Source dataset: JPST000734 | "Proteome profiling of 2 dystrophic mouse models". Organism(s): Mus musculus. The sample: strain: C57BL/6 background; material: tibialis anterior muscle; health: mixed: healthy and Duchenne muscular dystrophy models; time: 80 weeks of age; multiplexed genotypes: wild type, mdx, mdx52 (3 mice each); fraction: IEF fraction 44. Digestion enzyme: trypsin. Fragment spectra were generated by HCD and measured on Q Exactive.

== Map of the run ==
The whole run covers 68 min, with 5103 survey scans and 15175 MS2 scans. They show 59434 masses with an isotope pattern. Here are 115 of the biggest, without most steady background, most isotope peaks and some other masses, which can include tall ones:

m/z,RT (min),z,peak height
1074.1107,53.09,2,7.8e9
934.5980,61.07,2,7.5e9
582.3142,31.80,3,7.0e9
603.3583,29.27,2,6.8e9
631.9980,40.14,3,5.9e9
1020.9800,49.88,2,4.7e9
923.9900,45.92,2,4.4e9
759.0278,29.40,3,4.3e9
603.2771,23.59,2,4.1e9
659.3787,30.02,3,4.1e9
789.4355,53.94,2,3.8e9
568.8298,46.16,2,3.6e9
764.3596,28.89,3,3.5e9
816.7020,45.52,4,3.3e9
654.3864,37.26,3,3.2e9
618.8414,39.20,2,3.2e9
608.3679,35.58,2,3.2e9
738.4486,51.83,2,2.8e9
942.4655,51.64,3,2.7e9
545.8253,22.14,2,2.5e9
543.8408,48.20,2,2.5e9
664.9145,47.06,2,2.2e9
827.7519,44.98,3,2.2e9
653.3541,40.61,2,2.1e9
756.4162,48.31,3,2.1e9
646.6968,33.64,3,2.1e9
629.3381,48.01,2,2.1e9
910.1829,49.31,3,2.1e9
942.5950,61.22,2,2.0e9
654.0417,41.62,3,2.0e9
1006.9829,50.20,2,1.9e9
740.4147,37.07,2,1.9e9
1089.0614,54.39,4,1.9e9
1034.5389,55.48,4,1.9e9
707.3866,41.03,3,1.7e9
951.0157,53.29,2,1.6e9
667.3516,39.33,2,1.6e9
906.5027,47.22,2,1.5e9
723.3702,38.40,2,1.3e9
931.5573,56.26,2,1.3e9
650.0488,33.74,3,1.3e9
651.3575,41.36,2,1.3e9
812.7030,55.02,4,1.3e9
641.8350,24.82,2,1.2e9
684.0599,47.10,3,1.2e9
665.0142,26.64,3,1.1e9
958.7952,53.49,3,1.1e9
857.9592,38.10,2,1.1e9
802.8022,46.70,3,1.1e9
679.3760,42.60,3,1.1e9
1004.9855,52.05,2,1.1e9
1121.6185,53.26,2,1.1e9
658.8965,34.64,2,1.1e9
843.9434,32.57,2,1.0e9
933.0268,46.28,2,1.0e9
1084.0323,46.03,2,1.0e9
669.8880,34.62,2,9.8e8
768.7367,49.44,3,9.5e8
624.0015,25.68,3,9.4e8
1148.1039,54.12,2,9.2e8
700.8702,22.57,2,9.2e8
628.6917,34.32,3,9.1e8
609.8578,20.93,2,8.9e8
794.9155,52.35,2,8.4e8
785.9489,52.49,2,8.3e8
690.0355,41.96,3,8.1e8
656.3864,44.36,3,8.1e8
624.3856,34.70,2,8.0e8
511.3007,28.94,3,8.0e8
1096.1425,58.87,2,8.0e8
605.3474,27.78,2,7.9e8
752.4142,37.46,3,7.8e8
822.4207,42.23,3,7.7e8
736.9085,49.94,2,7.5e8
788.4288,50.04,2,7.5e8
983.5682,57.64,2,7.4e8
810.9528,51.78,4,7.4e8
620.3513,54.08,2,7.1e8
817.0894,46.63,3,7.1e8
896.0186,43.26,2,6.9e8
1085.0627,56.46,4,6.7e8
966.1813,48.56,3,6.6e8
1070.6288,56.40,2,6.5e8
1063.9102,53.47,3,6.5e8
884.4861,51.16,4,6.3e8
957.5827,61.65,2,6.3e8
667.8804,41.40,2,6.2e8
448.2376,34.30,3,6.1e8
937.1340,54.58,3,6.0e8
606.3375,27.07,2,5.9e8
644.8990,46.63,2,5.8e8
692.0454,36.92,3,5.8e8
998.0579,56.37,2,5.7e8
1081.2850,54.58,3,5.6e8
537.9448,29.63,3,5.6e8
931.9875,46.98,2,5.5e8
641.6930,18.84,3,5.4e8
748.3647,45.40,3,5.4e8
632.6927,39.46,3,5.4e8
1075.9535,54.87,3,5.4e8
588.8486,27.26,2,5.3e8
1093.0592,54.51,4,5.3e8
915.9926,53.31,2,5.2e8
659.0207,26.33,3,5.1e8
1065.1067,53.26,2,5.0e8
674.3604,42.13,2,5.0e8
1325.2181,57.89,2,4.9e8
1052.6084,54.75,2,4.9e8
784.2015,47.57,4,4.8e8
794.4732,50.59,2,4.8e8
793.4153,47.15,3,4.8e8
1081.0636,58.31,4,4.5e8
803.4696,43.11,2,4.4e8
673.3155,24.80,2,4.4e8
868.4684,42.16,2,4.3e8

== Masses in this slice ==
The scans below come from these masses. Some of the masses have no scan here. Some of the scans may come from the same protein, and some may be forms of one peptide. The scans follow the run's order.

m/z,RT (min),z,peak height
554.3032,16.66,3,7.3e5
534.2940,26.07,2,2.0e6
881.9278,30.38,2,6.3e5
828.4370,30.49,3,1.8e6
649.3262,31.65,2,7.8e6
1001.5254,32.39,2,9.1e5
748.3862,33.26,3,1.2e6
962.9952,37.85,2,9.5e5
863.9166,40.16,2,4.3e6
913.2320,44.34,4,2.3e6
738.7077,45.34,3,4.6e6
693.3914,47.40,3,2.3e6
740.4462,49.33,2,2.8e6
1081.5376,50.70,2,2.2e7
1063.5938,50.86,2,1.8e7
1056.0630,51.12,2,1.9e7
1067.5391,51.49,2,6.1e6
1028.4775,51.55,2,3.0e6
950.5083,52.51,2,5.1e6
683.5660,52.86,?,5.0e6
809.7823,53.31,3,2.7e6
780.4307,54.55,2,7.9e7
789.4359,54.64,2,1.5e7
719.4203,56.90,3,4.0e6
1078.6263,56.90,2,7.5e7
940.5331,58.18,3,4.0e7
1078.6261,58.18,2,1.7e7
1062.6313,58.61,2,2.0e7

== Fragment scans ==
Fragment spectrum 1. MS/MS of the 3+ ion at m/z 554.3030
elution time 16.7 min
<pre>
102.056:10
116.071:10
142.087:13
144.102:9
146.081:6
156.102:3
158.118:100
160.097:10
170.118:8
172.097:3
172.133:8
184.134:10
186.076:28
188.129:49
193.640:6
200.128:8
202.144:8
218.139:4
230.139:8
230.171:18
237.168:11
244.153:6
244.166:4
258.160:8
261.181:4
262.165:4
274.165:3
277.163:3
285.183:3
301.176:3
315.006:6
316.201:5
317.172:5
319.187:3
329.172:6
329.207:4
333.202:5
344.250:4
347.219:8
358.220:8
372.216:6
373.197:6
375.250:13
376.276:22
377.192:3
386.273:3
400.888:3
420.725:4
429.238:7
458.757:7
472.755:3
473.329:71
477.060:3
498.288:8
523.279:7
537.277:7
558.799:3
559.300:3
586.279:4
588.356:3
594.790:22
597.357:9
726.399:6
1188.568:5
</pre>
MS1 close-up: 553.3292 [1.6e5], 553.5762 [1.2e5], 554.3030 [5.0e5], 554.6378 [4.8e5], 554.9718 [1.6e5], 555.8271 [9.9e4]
Candidates:
- [+229.1629]-REVENSEDPK[+229.1629] | 0.99
Peak assignments:
376.276: y1+
473.329: y2+
237.168: y2++
588.356: y3+
386.273: b1+
193.640: b1++
258.160: b2++
372.216: b4++
429.238: b5++
472.755: b6++
537.277: b7++
1188.568: b8+
594.790: b8++
498.288: b2-NH3+
597.357: b3-NH3+
726.399: b4-NH3+
420.725: b5-NH3++
586.279: b8-NH3++
102.056: imm(E)
230.171: whole tag

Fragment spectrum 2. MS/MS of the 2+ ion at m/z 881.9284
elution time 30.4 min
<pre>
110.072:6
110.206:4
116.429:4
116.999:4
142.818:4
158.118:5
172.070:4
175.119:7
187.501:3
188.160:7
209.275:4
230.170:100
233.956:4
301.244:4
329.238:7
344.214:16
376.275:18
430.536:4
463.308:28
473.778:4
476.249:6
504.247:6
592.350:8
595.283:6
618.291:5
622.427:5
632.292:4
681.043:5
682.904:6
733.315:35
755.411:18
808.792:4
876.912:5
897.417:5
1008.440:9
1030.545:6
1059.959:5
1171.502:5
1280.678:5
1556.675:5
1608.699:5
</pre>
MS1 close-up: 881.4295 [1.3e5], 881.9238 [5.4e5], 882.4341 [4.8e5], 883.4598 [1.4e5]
Candidates:
- [+229.1629]-NC[+57.0215]NDFQYESK[+229.1629] | 0.99
Peak assignments:
376.275: y1+
463.308: y2+
592.350: y3+
755.411: y4+
1030.545: y6+
344.214: b1+
504.247: b2+
618.291: b3+
733.315: b4+
1008.440: b6+
1171.502: b7+
476.249: a2+
230.170: whole tag

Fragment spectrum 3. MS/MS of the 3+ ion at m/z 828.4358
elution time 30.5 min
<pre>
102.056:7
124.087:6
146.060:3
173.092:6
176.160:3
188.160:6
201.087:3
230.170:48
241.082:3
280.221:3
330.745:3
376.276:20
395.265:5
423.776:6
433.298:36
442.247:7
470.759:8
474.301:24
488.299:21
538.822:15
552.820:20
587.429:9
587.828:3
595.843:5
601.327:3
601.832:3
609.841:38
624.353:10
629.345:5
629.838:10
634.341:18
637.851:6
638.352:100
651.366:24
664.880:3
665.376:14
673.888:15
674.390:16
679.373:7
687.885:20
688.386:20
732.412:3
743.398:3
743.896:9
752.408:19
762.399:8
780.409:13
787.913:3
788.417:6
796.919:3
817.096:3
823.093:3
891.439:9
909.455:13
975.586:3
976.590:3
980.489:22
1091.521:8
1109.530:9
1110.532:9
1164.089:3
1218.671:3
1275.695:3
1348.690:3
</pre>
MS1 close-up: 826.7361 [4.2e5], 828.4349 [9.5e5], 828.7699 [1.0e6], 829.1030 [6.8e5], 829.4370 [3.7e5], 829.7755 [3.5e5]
Candidates:
- [+229.1629]-K[+229.1629]TTGEENGVEAEEW[+31.9898]GK[+229.1629] | 0.90
Peak assignments:
376.276: y1+
433.298: y2+
651.366: y3+
780.409: y4+
909.455: y5+
980.489: y6+
1109.530: y7+
587.429: b1+
395.265: b3++
423.776: b4++
975.586: b5+
488.299: b5++
552.820: b6++
1218.671: b7+
609.841: b7++
1275.695: b8+
638.352: b8++
687.885: b9++
752.408: b10++
634.341: y3-NH3+
762.399: y4-H2O+
891.439: y5-H2O+
1091.521: y7-H2O+
601.327: b7-NH3++
629.345: b8-H2O++
629.838: b8-NH3++
679.373: b9-NH3++
743.398: b10-H2O++
743.896: b10-NH3++
173.092: int. EA-CO
201.087: int. EA
102.056: imm(E)
230.170: whole tag
601.832: b7-NH3++ isotope
688.386: b9++ isotope
976.590: b5+ isotope
1110.532: y7+ isotope

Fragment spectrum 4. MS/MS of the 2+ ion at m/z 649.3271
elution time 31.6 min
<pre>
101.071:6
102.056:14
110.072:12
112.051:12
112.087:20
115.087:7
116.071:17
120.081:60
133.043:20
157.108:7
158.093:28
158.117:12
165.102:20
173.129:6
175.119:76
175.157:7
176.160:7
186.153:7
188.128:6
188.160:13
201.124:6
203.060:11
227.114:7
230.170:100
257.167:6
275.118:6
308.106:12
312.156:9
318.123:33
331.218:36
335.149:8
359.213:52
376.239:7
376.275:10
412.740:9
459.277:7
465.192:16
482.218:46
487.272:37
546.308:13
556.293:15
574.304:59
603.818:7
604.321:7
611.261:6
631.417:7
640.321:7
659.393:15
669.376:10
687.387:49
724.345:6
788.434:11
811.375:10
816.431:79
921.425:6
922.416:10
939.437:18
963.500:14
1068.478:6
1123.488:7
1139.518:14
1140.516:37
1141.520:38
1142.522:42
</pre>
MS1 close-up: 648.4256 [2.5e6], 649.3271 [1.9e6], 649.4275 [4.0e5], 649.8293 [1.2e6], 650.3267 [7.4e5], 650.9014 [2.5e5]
Candidates:
- [+229.1629]-EQSLEFC[+57.0215]R | 0.99
Peak assignments:
175.119: y1+
335.149: y2+
482.218: y3+
611.261: y4+
724.345: y5+
811.375: y6+
939.437: y7+
359.213: b1+
487.272: b2+
574.304: b3+
687.387: b4+
816.431: b5+
963.500: b6+
157.108: y1-H2O+
158.093: y1-NH3+
318.123: y2-NH3+
465.192: y3-NH3+
921.425: y7-H2O+
922.416: y7-NH3+
556.293: b3-H2O+
669.376: b4-H2O+
331.218: a1+
459.277: a2+
546.308: a3+
659.393: a4+
788.434: a5+
640.321: precursor-H2O++
173.129: int. SL-CO
201.124: int. SL
308.106: int. FC[+57.0215]
101.071: imm(Q)
102.056: imm(E)
112.087: imm(R-NH3)
120.081: imm(F)
133.043: imm(C(cam))
230.170: whole tag

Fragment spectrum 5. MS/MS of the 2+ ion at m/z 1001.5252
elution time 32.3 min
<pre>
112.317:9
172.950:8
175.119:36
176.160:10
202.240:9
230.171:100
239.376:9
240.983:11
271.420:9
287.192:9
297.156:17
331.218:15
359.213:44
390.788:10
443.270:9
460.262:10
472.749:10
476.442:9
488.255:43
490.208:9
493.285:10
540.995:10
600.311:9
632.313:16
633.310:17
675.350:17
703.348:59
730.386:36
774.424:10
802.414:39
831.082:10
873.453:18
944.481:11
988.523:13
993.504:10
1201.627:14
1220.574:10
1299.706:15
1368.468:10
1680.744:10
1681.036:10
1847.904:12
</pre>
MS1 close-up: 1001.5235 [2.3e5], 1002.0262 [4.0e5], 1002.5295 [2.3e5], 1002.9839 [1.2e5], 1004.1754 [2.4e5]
Candidates:
- [+229.1629]-EESGAVAAAASVPAQSTAR | 0.99
Peak assignments:
175.119: y1+
730.386: y7+
1299.706: y14+
359.213: b1+
488.255: b2+
632.313: b4+
703.348: b5+
802.414: b6+
873.453: b7+
944.481: b8+
331.218: a1+
460.262: a2+
675.350: a5+
774.424: a6+
297.156: int. PAQ
230.171: whole tag

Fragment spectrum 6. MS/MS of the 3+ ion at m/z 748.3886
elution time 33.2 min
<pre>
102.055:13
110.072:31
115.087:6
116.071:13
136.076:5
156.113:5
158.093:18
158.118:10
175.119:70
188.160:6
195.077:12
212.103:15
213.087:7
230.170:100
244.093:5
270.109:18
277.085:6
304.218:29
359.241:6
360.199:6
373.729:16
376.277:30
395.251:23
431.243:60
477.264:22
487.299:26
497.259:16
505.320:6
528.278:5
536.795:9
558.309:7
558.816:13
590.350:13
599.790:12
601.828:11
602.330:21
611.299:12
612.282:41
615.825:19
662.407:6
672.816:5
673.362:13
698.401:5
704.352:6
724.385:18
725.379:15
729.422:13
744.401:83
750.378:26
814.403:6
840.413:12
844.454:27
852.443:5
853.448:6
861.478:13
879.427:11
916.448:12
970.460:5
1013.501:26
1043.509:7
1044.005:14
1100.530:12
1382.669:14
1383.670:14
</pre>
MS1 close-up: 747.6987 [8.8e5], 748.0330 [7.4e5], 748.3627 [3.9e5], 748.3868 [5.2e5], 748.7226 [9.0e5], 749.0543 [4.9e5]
Candidates:
- [+229.1629]-GW[+3.9949]LRDPNASPGDAGEQAIR | 0.90
Peak assignments:
175.119: y1+
359.241: y3+
487.299: y4+
673.362: y6+
744.401: y7+
916.448: y9+
1013.501: y10+
1100.530: y11+
1382.669: y14+
477.264: b2+
590.350: b3+
373.729: b4++
861.478: b5+
431.243: b5++
536.795: b7++
615.825: b9++
750.378: b12++
814.403: b14++
158.093: y1-NH3+
970.460: y18-NH3++
729.422: b4-NH3+
844.454: b5-NH3+
528.278: b7-NH3++
212.103: int. PN
213.087: int. DP
244.093: int. GDA
270.109: int. PGD
102.055: imm(E)
230.170: whole tag
1383.670: y14+ isotope

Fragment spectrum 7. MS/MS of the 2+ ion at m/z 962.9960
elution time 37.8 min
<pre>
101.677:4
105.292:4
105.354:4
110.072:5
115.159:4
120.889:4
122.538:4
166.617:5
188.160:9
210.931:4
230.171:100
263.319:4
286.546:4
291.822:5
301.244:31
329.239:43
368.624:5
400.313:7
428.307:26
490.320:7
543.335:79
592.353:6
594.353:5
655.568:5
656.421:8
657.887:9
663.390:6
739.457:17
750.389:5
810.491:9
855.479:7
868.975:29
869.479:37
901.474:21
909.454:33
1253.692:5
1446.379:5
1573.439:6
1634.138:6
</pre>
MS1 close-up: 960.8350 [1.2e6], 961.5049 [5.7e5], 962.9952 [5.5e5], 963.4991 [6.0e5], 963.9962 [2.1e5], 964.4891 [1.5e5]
Candidates: not identified

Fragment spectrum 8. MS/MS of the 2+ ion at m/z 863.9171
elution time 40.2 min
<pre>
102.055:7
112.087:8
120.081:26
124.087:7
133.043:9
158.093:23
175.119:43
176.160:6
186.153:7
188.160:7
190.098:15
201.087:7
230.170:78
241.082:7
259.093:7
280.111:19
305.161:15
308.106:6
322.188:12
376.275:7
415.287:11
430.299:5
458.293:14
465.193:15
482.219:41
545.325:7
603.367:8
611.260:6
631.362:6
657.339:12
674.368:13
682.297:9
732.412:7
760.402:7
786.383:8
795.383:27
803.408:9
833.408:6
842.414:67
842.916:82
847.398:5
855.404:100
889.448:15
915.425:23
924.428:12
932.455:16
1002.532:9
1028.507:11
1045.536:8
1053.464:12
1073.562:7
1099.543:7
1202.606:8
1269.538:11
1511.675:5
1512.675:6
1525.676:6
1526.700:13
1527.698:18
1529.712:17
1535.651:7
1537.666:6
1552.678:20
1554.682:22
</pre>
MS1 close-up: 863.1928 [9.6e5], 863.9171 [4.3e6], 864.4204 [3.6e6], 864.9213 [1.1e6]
Candidates:
- [+229.1629]-K[+100.0160]SEEELAEC[+57.0215]FR | 0.90
Peak assignments:
175.119: y1+
322.188: y2+
482.219: y3+
611.260: y4+
682.297: y5+
795.383: y6+
924.428: y7+
1053.464: y8+
1269.538: y10+
674.368: b3+
803.408: b4+
932.455: b5+
1045.536: b6+
1552.678: b10+
158.093: y1-NH3+
305.161: y2-NH3+
465.193: y3-NH3+
657.339: b3-NH3+
786.383: b4-NH3+
915.425: b5-NH3+
1028.507: b6-NH3+
1099.543: b7-NH3+
1535.651: b10-NH3+
855.404: precursor-NH3++
201.087: int. AE
241.082: int. EE-H2O
259.093: int. EE
280.111: int. C[+57.0215]F-CO
308.106: int. C[+57.0215]F
102.055: imm(E)
112.087: imm(R-NH3)
120.081: imm(F)
133.043: imm(C(cam))
230.170: whole tag

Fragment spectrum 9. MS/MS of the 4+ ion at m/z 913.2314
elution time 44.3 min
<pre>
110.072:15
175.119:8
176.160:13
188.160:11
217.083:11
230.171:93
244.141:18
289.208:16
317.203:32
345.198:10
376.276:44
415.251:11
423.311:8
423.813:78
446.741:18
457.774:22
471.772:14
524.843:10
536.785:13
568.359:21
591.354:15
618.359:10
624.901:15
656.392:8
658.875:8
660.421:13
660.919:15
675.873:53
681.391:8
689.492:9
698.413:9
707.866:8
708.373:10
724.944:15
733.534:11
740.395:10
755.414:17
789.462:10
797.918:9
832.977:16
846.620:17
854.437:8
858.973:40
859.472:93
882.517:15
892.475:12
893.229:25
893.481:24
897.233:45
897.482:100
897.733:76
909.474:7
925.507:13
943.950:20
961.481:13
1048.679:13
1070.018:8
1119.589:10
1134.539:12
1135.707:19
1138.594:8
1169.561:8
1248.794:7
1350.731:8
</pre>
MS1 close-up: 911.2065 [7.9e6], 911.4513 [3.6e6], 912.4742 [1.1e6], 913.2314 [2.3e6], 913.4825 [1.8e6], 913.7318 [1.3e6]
Candidates:
- [+229.1629]-SPQRPFPM[+15.9949]IDENNDVSEEALSSDIK[+229.1629]K[+229.1629] | 0.99
Peak assignments:
376.276: y1+
733.534: y2+
846.620: y3+
423.813: y3++
1048.679: y5+
524.843: y5++
1135.707: y6+
568.359: y6++
1248.794: y7+
624.901: y7++
660.421: y8++
724.944: y9++
789.462: y10++
832.977: y11++
882.517: y12++
317.203: b1+
698.413: b4+
471.772: b6++
707.866: b10++
943.950: b14++
681.391: b4-NH3+
925.507: b6-NH3+
1350.731: b10-CH4SO+
289.208: a1+
897.233: precursor-CH4SO++++
230.171: whole tag
660.919: y8++ isotope
708.373: b10++ isotope
897.482: precursor-CH4SO++++ isotope
897.733: precursor-CH4SO++++ 2nd isotope

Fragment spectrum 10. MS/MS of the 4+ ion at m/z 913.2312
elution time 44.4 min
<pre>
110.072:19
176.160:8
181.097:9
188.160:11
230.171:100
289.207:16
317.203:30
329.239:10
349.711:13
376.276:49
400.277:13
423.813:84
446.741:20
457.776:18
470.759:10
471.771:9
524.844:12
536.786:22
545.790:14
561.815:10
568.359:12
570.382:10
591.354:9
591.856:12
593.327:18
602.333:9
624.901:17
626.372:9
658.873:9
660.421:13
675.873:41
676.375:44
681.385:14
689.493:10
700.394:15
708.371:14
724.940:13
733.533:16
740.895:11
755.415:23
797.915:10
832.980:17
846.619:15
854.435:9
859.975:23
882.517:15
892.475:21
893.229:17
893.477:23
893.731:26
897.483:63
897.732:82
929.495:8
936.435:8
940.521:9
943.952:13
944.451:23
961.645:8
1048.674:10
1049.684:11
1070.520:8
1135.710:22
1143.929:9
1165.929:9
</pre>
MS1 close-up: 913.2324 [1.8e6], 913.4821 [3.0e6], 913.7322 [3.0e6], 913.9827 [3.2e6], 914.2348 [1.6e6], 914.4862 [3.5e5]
The same precursor as scan 9 and at about the same time. Shared peaks include scan 9's y5++, y6+, y6++, y7++, y8++, y9++, y11++ and y12++.
Candidates:
- [+229.1629]-SPQRPFPM[+15.9949]IDENNDVSEEALSSDIK[+229.1629]K[+229.1629] | 0.99
Peak assignments:
376.276: y1+
733.533: y2+
846.619: y3+
423.813: y3++
961.645: y4+
1048.674: y5+
524.844: y5++
1135.710: y6+
568.359: y6++
624.901: y7++
660.421: y8++
724.940: y9++
832.980: y11++
882.517: y12++
317.203: b1+
349.711: b4++
471.771: b6++
943.952: b14++
681.385: b4-NH3+
289.207: a1+
230.171: whole tag
944.451: b14++ isotope
1049.684: y5+ isotope

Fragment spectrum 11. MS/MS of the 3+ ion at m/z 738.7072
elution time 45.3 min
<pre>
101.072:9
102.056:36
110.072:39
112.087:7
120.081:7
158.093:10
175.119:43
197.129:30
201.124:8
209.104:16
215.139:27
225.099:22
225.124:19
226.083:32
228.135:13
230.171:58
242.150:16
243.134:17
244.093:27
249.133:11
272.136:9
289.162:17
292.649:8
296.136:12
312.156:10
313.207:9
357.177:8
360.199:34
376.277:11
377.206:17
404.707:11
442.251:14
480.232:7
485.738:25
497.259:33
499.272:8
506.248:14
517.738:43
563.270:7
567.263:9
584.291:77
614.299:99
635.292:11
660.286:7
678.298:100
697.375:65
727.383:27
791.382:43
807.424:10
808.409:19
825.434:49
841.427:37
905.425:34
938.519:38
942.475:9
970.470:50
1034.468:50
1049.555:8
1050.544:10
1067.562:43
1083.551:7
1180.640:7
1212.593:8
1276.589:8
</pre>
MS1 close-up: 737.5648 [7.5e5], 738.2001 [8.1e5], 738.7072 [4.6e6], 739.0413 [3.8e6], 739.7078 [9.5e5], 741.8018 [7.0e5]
Candidates:
- [+229.1629]-M[+15.9949]EGDLNEIEIQLSHANR | 0.99
Peak assignments:
175.119: y1+
289.162: y2+
360.199: y3+
497.259: y4+
249.133: y4++
584.291: y5+
292.649: y5++
697.375: y6+
825.434: y7+
938.519: y8+
1067.562: y9+
1180.640: y10+
377.206: b1+
506.248: b2+
563.270: b3+
678.298: b4+
791.382: b5+
905.425: b6+
1034.468: b7+
1276.589: b9+
158.093: y1-NH3+
272.136: y2-NH3+
480.232: y4-NH3+
567.263: y5-NH3+
807.424: y7-H2O+
808.409: y7-NH3+
404.707: y7-NH3++
1049.555: y9-H2O+
442.251: b2-CH4SO+
499.272: b3-CH4SO+
614.299: b4-CH4SO+
660.286: b4-H2O+
727.383: b5-CH4SO+
841.427: b6-CH4SO+
970.470: b7-CH4SO+
1083.551: b8-CH4SO+
1212.593: b9-CH4SO+
201.124: int. LS
209.104: int. HA
215.139: int. EI-CO
225.099: int. SH
225.124: int. EI-H2O
226.083: int. NE-H2O
228.135: int. LN
242.150: int. IQ
243.134: int. EI
244.093: int. NE
296.136: int. SHA
357.177: int. LNE
101.072: imm(Q)
102.056: imm(E)
110.072: imm(H)
112.087: imm(R-NH3)
230.171: whole tag

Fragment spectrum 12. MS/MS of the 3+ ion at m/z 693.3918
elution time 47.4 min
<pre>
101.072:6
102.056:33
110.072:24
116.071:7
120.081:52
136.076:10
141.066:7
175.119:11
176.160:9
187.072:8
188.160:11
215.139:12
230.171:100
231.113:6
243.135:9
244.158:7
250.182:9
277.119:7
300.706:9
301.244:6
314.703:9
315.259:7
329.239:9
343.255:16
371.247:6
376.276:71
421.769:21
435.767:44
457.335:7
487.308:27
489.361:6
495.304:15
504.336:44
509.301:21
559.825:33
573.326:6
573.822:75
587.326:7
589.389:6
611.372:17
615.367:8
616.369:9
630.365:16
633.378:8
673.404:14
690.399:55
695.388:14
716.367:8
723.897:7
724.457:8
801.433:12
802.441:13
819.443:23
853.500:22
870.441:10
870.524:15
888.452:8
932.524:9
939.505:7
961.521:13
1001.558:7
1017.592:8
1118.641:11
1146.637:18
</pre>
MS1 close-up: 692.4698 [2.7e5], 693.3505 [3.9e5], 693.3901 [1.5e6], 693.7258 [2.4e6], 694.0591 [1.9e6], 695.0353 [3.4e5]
Candidates:
- [+229.1629]-IRELEFELEGEQK[+229.1629] | 0.99
Peak assignments:
376.276: y1+
504.336: y2+
633.378: y3+
690.399: y4+
819.443: y5+
932.524: y6+
343.255: b1+
250.182: b2++
314.703: b3++
371.247: b4++
870.524: b5+
435.767: b5++
1017.592: b6+
509.301: b6++
1146.637: b7+
573.822: b7++
630.365: b8++
487.308: y2-NH3+
244.158: y2-NH3++
615.367: y3-H2O+
801.433: y5-H2O+
611.372: b3-NH3+
724.457: b4-NH3+
853.500: b5-NH3+
315.259: a1+
1118.641: a7+
187.072: int. EG
215.139: int. EL-CO
243.135: int. EL
277.119: int. EF
101.072: imm(Q)
102.056: imm(E)
120.081: imm(F)
230.171: whole tag

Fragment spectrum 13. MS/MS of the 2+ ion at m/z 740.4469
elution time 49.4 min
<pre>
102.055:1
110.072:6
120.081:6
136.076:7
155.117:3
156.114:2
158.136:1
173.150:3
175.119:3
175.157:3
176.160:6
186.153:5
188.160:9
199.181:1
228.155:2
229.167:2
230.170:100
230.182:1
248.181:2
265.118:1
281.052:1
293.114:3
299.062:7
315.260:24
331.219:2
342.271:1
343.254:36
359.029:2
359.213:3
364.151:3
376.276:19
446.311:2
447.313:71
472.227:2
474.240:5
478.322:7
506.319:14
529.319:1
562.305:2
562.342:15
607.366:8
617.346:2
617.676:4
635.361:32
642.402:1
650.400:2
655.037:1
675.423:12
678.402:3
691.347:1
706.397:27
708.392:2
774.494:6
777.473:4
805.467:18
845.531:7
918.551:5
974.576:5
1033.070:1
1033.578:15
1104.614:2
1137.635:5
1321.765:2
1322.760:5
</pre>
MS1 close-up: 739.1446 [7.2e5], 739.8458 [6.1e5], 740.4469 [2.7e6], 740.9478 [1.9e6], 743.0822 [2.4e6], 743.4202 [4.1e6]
Candidates:
- [+229.1629]-LYEAVIDAK[+229.1629] | 0.99
Peak assignments:
376.276: y1+
447.313: y2+
562.342: y3+
675.423: y4+
774.494: y5+
845.531: y6+
974.576: y7+
1137.635: y8+
343.254: b1+
506.319: b2+
635.361: b3+
706.397: b4+
805.467: b5+
918.551: b6+
1033.578: b7+
1104.614: b8+
617.346: b3-H2O+
315.260: a1+
478.322: a2+
607.366: a3+
678.402: a4+
777.473: a5+
265.118: int. YE-CO
293.114: int. YE
364.151: int. YEA
102.055: imm(E)
136.076: imm(Y)
230.170: whole tag

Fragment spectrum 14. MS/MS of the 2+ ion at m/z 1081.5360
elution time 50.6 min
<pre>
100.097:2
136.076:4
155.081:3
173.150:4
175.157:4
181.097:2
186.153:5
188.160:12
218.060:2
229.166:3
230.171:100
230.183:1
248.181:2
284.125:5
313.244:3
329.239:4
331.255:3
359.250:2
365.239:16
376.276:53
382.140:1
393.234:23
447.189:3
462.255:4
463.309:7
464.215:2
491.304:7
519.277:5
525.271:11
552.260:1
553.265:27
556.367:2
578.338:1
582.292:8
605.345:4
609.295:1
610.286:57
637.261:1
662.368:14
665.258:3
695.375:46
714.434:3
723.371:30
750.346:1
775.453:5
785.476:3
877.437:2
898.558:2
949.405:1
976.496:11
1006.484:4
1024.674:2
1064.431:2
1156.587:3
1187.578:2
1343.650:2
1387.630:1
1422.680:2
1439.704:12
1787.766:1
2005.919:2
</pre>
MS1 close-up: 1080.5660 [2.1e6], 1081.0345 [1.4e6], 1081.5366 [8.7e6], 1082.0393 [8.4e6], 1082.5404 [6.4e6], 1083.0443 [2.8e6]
Candidates:
- [+229.1629]-YC[+57.0215]GLPGEYW[+31.9898]LGNDK[+229.1629] | 0.90
Peak assignments:
376.276: y1+
491.304: y2+
605.345: y3+
662.368: y4+
775.453: y5+
1156.587: y7+
1439.704: y10+
393.234: b1+
553.265: b2+
610.286: b3+
723.371: b4+
1006.484: b7+
1387.630: b9+
359.250: y1-NH3+
976.496: y6-NH3+
1422.680: y10-NH3+
365.239: a1+
525.271: a2+
582.292: a3+
695.375: a4+
155.081: int. PG
218.060: int. C[+57.0215]G
284.125: int. PGE
382.140: int. YW[+31.9898]
447.189: int. PGEY
665.258: int. PGEYW[+31.9898]
136.076: imm(Y)
230.171: whole tag

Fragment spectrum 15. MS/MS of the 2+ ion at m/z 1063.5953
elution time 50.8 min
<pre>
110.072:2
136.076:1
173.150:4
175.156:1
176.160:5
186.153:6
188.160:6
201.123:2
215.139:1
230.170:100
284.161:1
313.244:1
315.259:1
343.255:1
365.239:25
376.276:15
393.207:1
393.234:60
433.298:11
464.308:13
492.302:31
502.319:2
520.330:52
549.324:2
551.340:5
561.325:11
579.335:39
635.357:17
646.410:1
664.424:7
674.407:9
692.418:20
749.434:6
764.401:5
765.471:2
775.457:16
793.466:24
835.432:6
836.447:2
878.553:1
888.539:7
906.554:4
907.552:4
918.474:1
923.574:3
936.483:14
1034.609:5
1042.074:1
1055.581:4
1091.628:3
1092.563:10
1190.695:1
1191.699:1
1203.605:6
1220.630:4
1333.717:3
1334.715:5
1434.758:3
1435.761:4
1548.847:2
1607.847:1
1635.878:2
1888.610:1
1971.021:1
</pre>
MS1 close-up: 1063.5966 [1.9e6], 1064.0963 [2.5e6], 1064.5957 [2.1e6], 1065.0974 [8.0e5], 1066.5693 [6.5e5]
Candidates:
- [+229.1629]-YVSLTIQGVTAEDSGK[+229.1629] | 0.99
Peak assignments:
376.276: y1+
433.298: y2+
520.330: y3+
635.357: y4+
764.401: y5+
835.432: y6+
936.483: y7+
1220.630: y10+
1333.717: y11+
1434.758: y12+
393.234: b1+
492.302: b2+
579.335: b3+
692.418: b4+
793.466: b5+
906.554: b6+
1034.609: b7+
1091.628: b8+
1190.695: b9+
502.319: y3-H2O+
918.474: y7-H2O+
1203.605: y10-NH3+
561.325: b3-H2O+
674.407: b4-H2O+
775.457: b5-H2O+
888.539: b6-H2O+
365.239: a1+
464.308: a2+
551.340: a3+
664.424: a4+
765.471: a5+
878.553: a6+
201.123: int. SL
215.139: int. LT
136.076: imm(Y)
230.170: whole tag
907.552: b6+ isotope
1191.699: b9+ isotope
1435.761: y12+ isotope

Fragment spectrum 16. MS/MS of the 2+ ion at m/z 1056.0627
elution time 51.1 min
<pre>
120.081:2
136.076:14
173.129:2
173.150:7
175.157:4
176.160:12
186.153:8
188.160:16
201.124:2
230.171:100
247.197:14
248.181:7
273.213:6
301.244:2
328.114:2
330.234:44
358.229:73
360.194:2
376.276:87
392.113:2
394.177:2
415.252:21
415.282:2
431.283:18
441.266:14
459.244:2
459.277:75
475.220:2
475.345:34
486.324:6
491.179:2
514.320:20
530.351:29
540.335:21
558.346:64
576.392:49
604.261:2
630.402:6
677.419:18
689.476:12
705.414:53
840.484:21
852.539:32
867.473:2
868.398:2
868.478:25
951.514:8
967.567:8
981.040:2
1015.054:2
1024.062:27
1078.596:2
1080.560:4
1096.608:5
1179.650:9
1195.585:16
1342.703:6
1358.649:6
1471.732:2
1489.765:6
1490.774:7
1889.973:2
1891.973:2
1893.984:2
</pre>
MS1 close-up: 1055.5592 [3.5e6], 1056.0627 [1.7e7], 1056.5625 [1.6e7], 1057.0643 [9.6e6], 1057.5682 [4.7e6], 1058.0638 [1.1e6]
Candidates:
- [+229.1629]-QTVFYM[+15.9949]EDYLTVK[+229.1629] | 0.99
Peak assignments:
376.276: y1+
475.345: y2+
576.392: y3+
689.476: y4+
852.539: y5+
967.567: y6+
1096.608: y7+
358.229: b1+
459.277: b2+
558.346: b3+
705.414: b4+
868.478: b5+
1078.596: y7-H2O+
1179.650: y8-CH4SO+
1342.703: y9-CH4SO+
441.266: b2-H2O+
540.335: b3-H2O+
951.514: b6-CH4SO+
1080.560: b7-CH4SO+
1195.585: b8-CH4SO+
1358.649: b9-CH4SO+
1471.732: b10-CH4SO+
330.234: a1+
431.283: a2+
530.351: a3+
677.419: a4+
840.484: a5+
1024.062: precursor-CH4SO++
173.129: int. TV-CO
201.124: int. TV
392.113: int. M[+15.9949]ED
120.081: imm(F)
136.076: imm(Y)
230.171: whole tag

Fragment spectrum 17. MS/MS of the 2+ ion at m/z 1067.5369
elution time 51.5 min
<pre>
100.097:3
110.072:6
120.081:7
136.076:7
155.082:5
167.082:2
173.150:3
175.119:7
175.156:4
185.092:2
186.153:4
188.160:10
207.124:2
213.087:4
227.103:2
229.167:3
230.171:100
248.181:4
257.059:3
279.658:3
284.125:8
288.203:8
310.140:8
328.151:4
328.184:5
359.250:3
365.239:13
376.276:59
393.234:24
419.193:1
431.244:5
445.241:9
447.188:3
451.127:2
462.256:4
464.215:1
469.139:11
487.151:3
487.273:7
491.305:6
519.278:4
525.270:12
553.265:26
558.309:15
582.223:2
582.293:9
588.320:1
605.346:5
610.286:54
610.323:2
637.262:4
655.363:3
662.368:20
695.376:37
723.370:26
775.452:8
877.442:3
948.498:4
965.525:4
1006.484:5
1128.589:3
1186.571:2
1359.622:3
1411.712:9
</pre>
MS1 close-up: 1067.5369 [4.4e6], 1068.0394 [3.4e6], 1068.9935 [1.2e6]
Compared with scan 14, this peptide measures about 28.00 Da lighter. Shared peaks include that scan's b3+, b4+, b7+, y1+, y2+, y3+, y4+ and y5+. Shifted by that mass: that scan's b9+ to 1359.622, y7+ to 1128.589, y10+ to 1411.712.
Candidates:
- [+229.1629]-YC[+57.0215]GLPGEYW[+3.9949]LGNDK[+229.1629] | 0.90
Peak assignments:
376.276: y1+
491.305: y2+
605.346: y3+
662.368: y4+
775.452: y5+
965.525: y6+
1128.589: y7+
1411.712: y10+
393.234: b1+
553.265: b2+
610.286: b3+
723.370: b4+
877.442: b6+
1006.484: b7+
1359.622: b9+
359.250: y1-NH3+
588.320: y3-NH3+
948.498: y6-NH3+
365.239: a1+
525.270: a2+
582.293: a3+
695.376: a4+
155.082: int. PG
284.125: int. PGE
447.188: int. PGEY
637.262: int. PGEYW[+3.9949]
136.076: imm(Y)
230.171: whole tag

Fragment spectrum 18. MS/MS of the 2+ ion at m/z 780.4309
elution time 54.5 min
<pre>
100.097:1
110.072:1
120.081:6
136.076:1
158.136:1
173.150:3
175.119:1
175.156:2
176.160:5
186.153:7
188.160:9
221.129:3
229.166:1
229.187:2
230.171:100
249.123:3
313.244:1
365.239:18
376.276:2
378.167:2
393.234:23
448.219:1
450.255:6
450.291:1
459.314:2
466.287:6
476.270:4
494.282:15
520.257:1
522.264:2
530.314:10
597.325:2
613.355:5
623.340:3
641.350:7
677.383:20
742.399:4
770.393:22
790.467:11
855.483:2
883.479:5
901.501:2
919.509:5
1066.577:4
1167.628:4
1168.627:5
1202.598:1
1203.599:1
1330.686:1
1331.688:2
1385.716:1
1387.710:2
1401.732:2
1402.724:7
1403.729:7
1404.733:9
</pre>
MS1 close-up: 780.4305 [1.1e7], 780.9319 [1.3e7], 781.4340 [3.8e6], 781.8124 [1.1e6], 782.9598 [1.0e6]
Candidates:
- [+229.1629]-YTFEIFD[-18.0106]GK[+229.1629] | 0.90
Peak assignments:
376.276: y1+
530.314: y3+
677.383: y4+
790.467: y5+
919.509: y6+
1066.577: y7+
1167.628: y8+
393.234: b1+
494.282: b2+
641.350: b3+
770.393: b4+
883.479: b5+
901.501: y6-H2O+
476.270: b2-H2O+
623.340: b3-H2O+
365.239: a1+
466.287: a2+
613.355: a3+
742.399: a4+
855.483: a5+
221.129: int. TF-CO
249.123: int. TF
378.167: int. TFE
120.081: imm(F)
136.076: imm(Y)
230.171: whole tag
1168.627: y8+ isotope

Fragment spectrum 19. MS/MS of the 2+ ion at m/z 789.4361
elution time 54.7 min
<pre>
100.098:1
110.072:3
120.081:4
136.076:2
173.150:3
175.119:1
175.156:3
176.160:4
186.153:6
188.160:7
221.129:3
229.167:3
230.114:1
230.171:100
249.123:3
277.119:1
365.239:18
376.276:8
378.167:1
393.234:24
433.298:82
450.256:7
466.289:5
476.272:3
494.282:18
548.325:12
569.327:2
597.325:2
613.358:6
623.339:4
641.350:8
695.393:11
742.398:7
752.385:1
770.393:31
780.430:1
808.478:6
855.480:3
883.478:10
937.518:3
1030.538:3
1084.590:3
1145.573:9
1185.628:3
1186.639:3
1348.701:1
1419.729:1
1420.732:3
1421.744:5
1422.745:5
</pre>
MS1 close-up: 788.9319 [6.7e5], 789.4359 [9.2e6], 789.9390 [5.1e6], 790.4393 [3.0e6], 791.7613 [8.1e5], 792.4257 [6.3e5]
Relative to scan 18, the neutral mass is about 18.01 Da heavier. Shared peaks include scan 18's b1+, b2+, b3+, b4+, b5+ and y1+. Moved by the same mass: scan 18's y3+ to 548.325, y4+ to 695.393, y5+ to 808.478, y6+ to 937.518, y7+ to 1084.590.
Candidates:
- [+229.1629]-YTFEIFDGK[+229.1629] | 0.99
Peak assignments:
376.276: y1+
433.298: y2+
548.325: y3+
695.393: y4+
808.478: y5+
937.518: y6+
1084.590: y7+
1185.628: y8+
393.234: b1+
494.282: b2+
641.350: b3+
770.393: b4+
883.478: b5+
1030.538: b6+
1145.573: b7+
476.272: b2-H2O+
623.339: b3-H2O+
752.385: b4-H2O+
365.239: a1+
466.289: a2+
613.358: a3+
742.398: a4+
855.480: a5+
780.430: precursor-H2O++
221.129: int. TF-CO
249.123: int. TF
277.119: int. FE
378.167: int. TFE
120.081: imm(F)
136.076: imm(Y)
230.171: whole tag
1186.639: y8+ isotope

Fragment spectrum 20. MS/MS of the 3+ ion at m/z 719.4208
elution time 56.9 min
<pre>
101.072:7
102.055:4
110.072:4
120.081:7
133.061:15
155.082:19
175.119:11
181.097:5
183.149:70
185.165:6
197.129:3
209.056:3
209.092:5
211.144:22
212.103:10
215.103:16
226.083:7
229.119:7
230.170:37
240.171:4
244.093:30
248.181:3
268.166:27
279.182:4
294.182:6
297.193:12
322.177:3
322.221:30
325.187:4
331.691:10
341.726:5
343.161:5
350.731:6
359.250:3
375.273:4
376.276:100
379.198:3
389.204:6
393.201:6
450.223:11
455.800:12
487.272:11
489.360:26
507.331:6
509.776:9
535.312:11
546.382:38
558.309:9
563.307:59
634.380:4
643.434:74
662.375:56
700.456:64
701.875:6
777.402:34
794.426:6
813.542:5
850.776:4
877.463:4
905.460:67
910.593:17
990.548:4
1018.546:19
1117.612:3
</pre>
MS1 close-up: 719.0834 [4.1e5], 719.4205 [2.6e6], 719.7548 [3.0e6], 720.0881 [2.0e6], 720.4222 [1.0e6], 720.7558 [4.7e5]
Candidates:
- [+229.1629]-M[+31.9898]GLVDQLVEPLGPGIK[+229.1629] | 0.90
Peak assignments:
376.276: y1+
489.360: y2+
546.382: y3+
643.434: y4+
322.221: y4++
700.456: y5+
350.731: y5++
813.542: y6+
910.593: y7+
455.800: y7++
393.201: b1+
450.223: b2+
563.307: b3+
662.375: b4+
777.402: b5+
905.460: b6+
1018.546: b7+
1117.612: b8+
359.250: y1-NH3+
535.312: a3+
634.380: a4+
877.463: a6+
990.548: a7+
155.082: int. GP
183.149: int. PL-CO
211.144: int. PL
212.103: int. GPG
215.103: int. VD
229.119: int. VE
244.093: int. DQ
268.166: int. PLG
325.187: int. LGPG
343.161: int. VDQ
101.072: imm(Q)
102.055: imm(E)
230.170: whole tag

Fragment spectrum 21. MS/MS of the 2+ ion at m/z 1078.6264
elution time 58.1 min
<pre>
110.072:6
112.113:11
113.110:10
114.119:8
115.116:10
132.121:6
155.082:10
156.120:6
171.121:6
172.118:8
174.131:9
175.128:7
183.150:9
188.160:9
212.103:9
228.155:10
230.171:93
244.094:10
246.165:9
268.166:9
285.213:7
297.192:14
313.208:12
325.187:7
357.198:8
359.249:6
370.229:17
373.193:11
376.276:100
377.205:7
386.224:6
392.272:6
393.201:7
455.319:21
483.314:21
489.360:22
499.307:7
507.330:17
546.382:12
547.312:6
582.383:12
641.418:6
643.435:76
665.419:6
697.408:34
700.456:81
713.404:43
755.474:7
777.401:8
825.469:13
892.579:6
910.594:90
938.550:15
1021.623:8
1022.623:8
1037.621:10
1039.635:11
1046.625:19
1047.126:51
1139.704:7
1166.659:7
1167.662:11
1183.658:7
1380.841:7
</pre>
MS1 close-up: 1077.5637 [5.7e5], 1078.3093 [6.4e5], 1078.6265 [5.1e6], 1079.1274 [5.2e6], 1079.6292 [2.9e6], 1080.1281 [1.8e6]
The same neutral mass as scan 20, at another charge. Recurring here: that scan's b1+, b5+, y1+, y2+, y3+, y4+, y5+ and y7+.
Candidates:
- [+229.1629]-M[+31.9898]GLVDQLVEPLGPGIK[+229.1629] | 0.90
Peak assignments:
376.276: y1+
489.360: y2+
546.382: y3+
643.435: y4+
700.456: y5+
910.594: y7+
1039.635: y8+
393.201: b1+
777.401: b5+
359.249: y1-NH3+
1021.623: y8-H2O+
212.103: int. GPG
268.166: int. PLG
325.187: int. LGPG
230.171: whole tag
1022.623: y8-H2O+ isotope

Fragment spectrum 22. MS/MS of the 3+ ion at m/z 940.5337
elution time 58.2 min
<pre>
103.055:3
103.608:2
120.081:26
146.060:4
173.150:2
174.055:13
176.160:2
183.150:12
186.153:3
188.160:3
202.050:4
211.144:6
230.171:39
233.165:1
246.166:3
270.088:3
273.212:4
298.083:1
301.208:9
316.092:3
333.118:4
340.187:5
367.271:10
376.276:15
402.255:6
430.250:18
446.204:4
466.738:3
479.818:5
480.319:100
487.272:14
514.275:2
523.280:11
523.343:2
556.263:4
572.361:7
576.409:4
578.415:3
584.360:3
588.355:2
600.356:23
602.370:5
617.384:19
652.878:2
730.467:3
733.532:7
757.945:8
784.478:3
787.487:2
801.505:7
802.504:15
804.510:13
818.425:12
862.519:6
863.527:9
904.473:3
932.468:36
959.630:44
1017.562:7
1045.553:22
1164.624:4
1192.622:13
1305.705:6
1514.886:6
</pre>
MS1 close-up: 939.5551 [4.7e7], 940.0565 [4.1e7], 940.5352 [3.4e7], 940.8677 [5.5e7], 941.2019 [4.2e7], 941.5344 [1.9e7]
Candidates:
- [+229.1629]-AEGLW[+31.9898]NLFLPLETDPEK[+229.1629]K[+229.1629] | 0.90
Peak assignments:
376.276: y1+
733.532: y2+
367.271: y2++
959.630: y4+
480.319: y4++
588.355: y6++
652.878: y7++
1514.886: y9+
757.945: y9++
301.208: b1+
430.250: b2+
487.272: b3+
600.356: b4+
818.425: b5+
932.468: b6+
1045.553: b7+
1192.622: b8+
1305.705: b9+
273.212: a1+
402.255: a2+
572.361: a4+
904.473: a6+
1017.562: a7+
1164.624: a8+
183.150: int. LP-CO
211.144: int. LP
333.118: int. W[+31.9898]N
340.187: int. PLE
446.204: int. LW[+31.9898]N
556.263: int. PLETD
584.360: int. PEK[+229.1629]
120.081: imm(F)
230.171: whole tag

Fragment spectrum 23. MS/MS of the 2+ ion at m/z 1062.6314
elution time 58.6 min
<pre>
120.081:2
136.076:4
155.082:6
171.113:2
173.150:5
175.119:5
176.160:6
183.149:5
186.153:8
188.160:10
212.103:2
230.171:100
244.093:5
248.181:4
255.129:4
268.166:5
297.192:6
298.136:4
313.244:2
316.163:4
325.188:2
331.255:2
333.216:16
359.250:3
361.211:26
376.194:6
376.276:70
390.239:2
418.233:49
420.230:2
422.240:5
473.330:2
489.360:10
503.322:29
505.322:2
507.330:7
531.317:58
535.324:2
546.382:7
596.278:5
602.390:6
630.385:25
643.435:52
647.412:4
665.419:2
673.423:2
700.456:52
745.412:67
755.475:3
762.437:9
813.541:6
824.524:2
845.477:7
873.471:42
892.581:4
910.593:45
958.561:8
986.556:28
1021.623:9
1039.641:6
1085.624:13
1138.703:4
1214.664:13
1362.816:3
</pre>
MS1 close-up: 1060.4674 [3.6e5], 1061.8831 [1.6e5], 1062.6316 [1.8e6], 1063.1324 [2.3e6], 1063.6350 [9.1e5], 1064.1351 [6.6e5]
Compared with scan 21, this peptide measures about 31.99 Da lighter. Recurring here: that scan's y1+, y2+, y3+, y4+, y5+, y7+ and y8+. Moved by the same mass: that scan's b1+ to 361.211, b5+ to 745.412.
Candidates:
- [+229.1629]-MGLVDQLVEPLGPGIK[+229.1629] | 0.99
Peak assignments:
376.276: y1+
489.360: y2+
546.382: y3+
643.435: y4+
700.456: y5+
813.541: y6+
910.593: y7+
1039.641: y8+
1138.703: y9+
361.211: b1+
418.233: b2+
531.317: b3+
630.385: b4+
745.412: b5+
873.471: b6+
986.556: b7+
1085.624: b8+
1214.664: b9+
359.250: y1-NH3+
1021.623: y8-H2O+
1362.816: y11-NH3+
333.216: a1+
390.239: a2+
503.322: a3+
602.390: a4+
845.477: a6+
958.561: a7+
155.082: int. GP
171.113: int. GL
212.103: int. GPG
244.093: int. DQ
268.166: int. PLG
325.188: int. LGPG
422.240: int. PLGPG
535.324: int. PLGPGI
230.171: whole tag

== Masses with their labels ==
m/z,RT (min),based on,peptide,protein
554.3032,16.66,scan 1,[+229.1629]-REVENSEDPK[+229.1629],Vcl
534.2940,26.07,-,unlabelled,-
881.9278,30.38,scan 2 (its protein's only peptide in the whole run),[+229.1629]-NC[+57.0215]NDFQYESK[+229.1629],Ywhah (rests on one peptide)
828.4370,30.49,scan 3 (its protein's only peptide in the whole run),[+229.1629]-K[+229.1629]TTGEENGVEAEEW[+31.9898]GK[+229.1629],Dnm1l (rests on one peptide)
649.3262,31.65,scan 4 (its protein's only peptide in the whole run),[+229.1629]-EQSLEFC[+57.0215]R,Cd5l (rests on one peptide)
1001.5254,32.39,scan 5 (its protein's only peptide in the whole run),[+229.1629]-EESGAVAAAASVPAQSTAR,Pycard (rests on one peptide)
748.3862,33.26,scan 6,[+229.1629]-GW[+3.9949]LRDPNASPGDAGEQAIR,Vcl
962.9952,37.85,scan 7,unlabelled,-
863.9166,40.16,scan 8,[+229.1629]-K[+100.0160]SEEELAEC[+57.0215]FR,Tnnc2
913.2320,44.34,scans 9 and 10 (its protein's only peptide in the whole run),[+229.1629]-SPQRPFPM[+15.9949]IDENNDVSEEALSSDIK[+229.1629]K[+229.1629],Swi5 (or a close relative) (rests on one peptide)
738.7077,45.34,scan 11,[+229.1629]-M[+15.9949]EGDLNEIEIQLSHANR,Myh3
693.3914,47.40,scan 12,[+229.1629]-IRELEFELEGEQK[+229.1629],Myh3
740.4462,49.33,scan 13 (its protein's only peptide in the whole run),[+229.1629]-LYEAVIDAK[+229.1629],Dmxl1 (rests on one peptide)
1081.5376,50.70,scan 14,[+229.1629]-YC[+57.0215]GLPGEYW[+31.9898]LGNDK[+229.1629],Fgb
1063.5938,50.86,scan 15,[+229.1629]-YVSLTIQGVTAEDSGK[+229.1629],Myom2
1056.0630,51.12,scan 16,[+229.1629]-QTVFYM[+15.9949]EDYLTVK[+229.1629],Prmt1
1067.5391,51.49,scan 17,[+229.1629]-YC[+57.0215]GLPGEYW[+3.9949]LGNDK[+229.1629],Fgb
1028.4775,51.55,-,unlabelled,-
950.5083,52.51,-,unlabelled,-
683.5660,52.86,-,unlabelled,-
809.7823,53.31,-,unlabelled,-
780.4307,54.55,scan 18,[+229.1629]-YTFEIFD[-18.0106]GK[+229.1629],Myom2
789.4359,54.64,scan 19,[+229.1629]-YTFEIFDGK[+229.1629],Myom2
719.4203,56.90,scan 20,[+229.1629]-M[+31.9898]GLVDQLVEPLGPGIK[+229.1629],Hadha
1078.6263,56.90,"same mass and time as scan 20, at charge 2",[+229.1629]-M[+31.9898]GLVDQLVEPLGPGIK[+229.1629],Hadha
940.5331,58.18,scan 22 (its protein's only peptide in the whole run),[+229.1629]-AEGLW[+31.9898]NLFLPLETDPEK[+229.1629]K[+229.1629],Acad12 (rests on one peptide)
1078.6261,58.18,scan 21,[+229.1629]-M[+31.9898]GLVDQLVEPLGPGIK[+229.1629],Hadha
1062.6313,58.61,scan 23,[+229.1629]-MGLVDQLVEPLGPGIK[+229.1629],Hadha

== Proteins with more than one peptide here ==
- Scans 1 and 6: 2 peptides of Vinculin (Vcl, Q64727). These scans cover residues 282-300 and 769-778 of its 1066 residues.
- Scans 11 and 12: 2 peptides of Myosin-3 (Myh3, P13541). These scans cover residues 1619-1635 and 1820-1832 of its 1940 residues.
- Scans 15, 18 and 19: 2 peptides of Myomesin 2 (Myom2, Q14BI5). These scans cover residues 1301-1309 and 1400-1415 of its 1463 residues.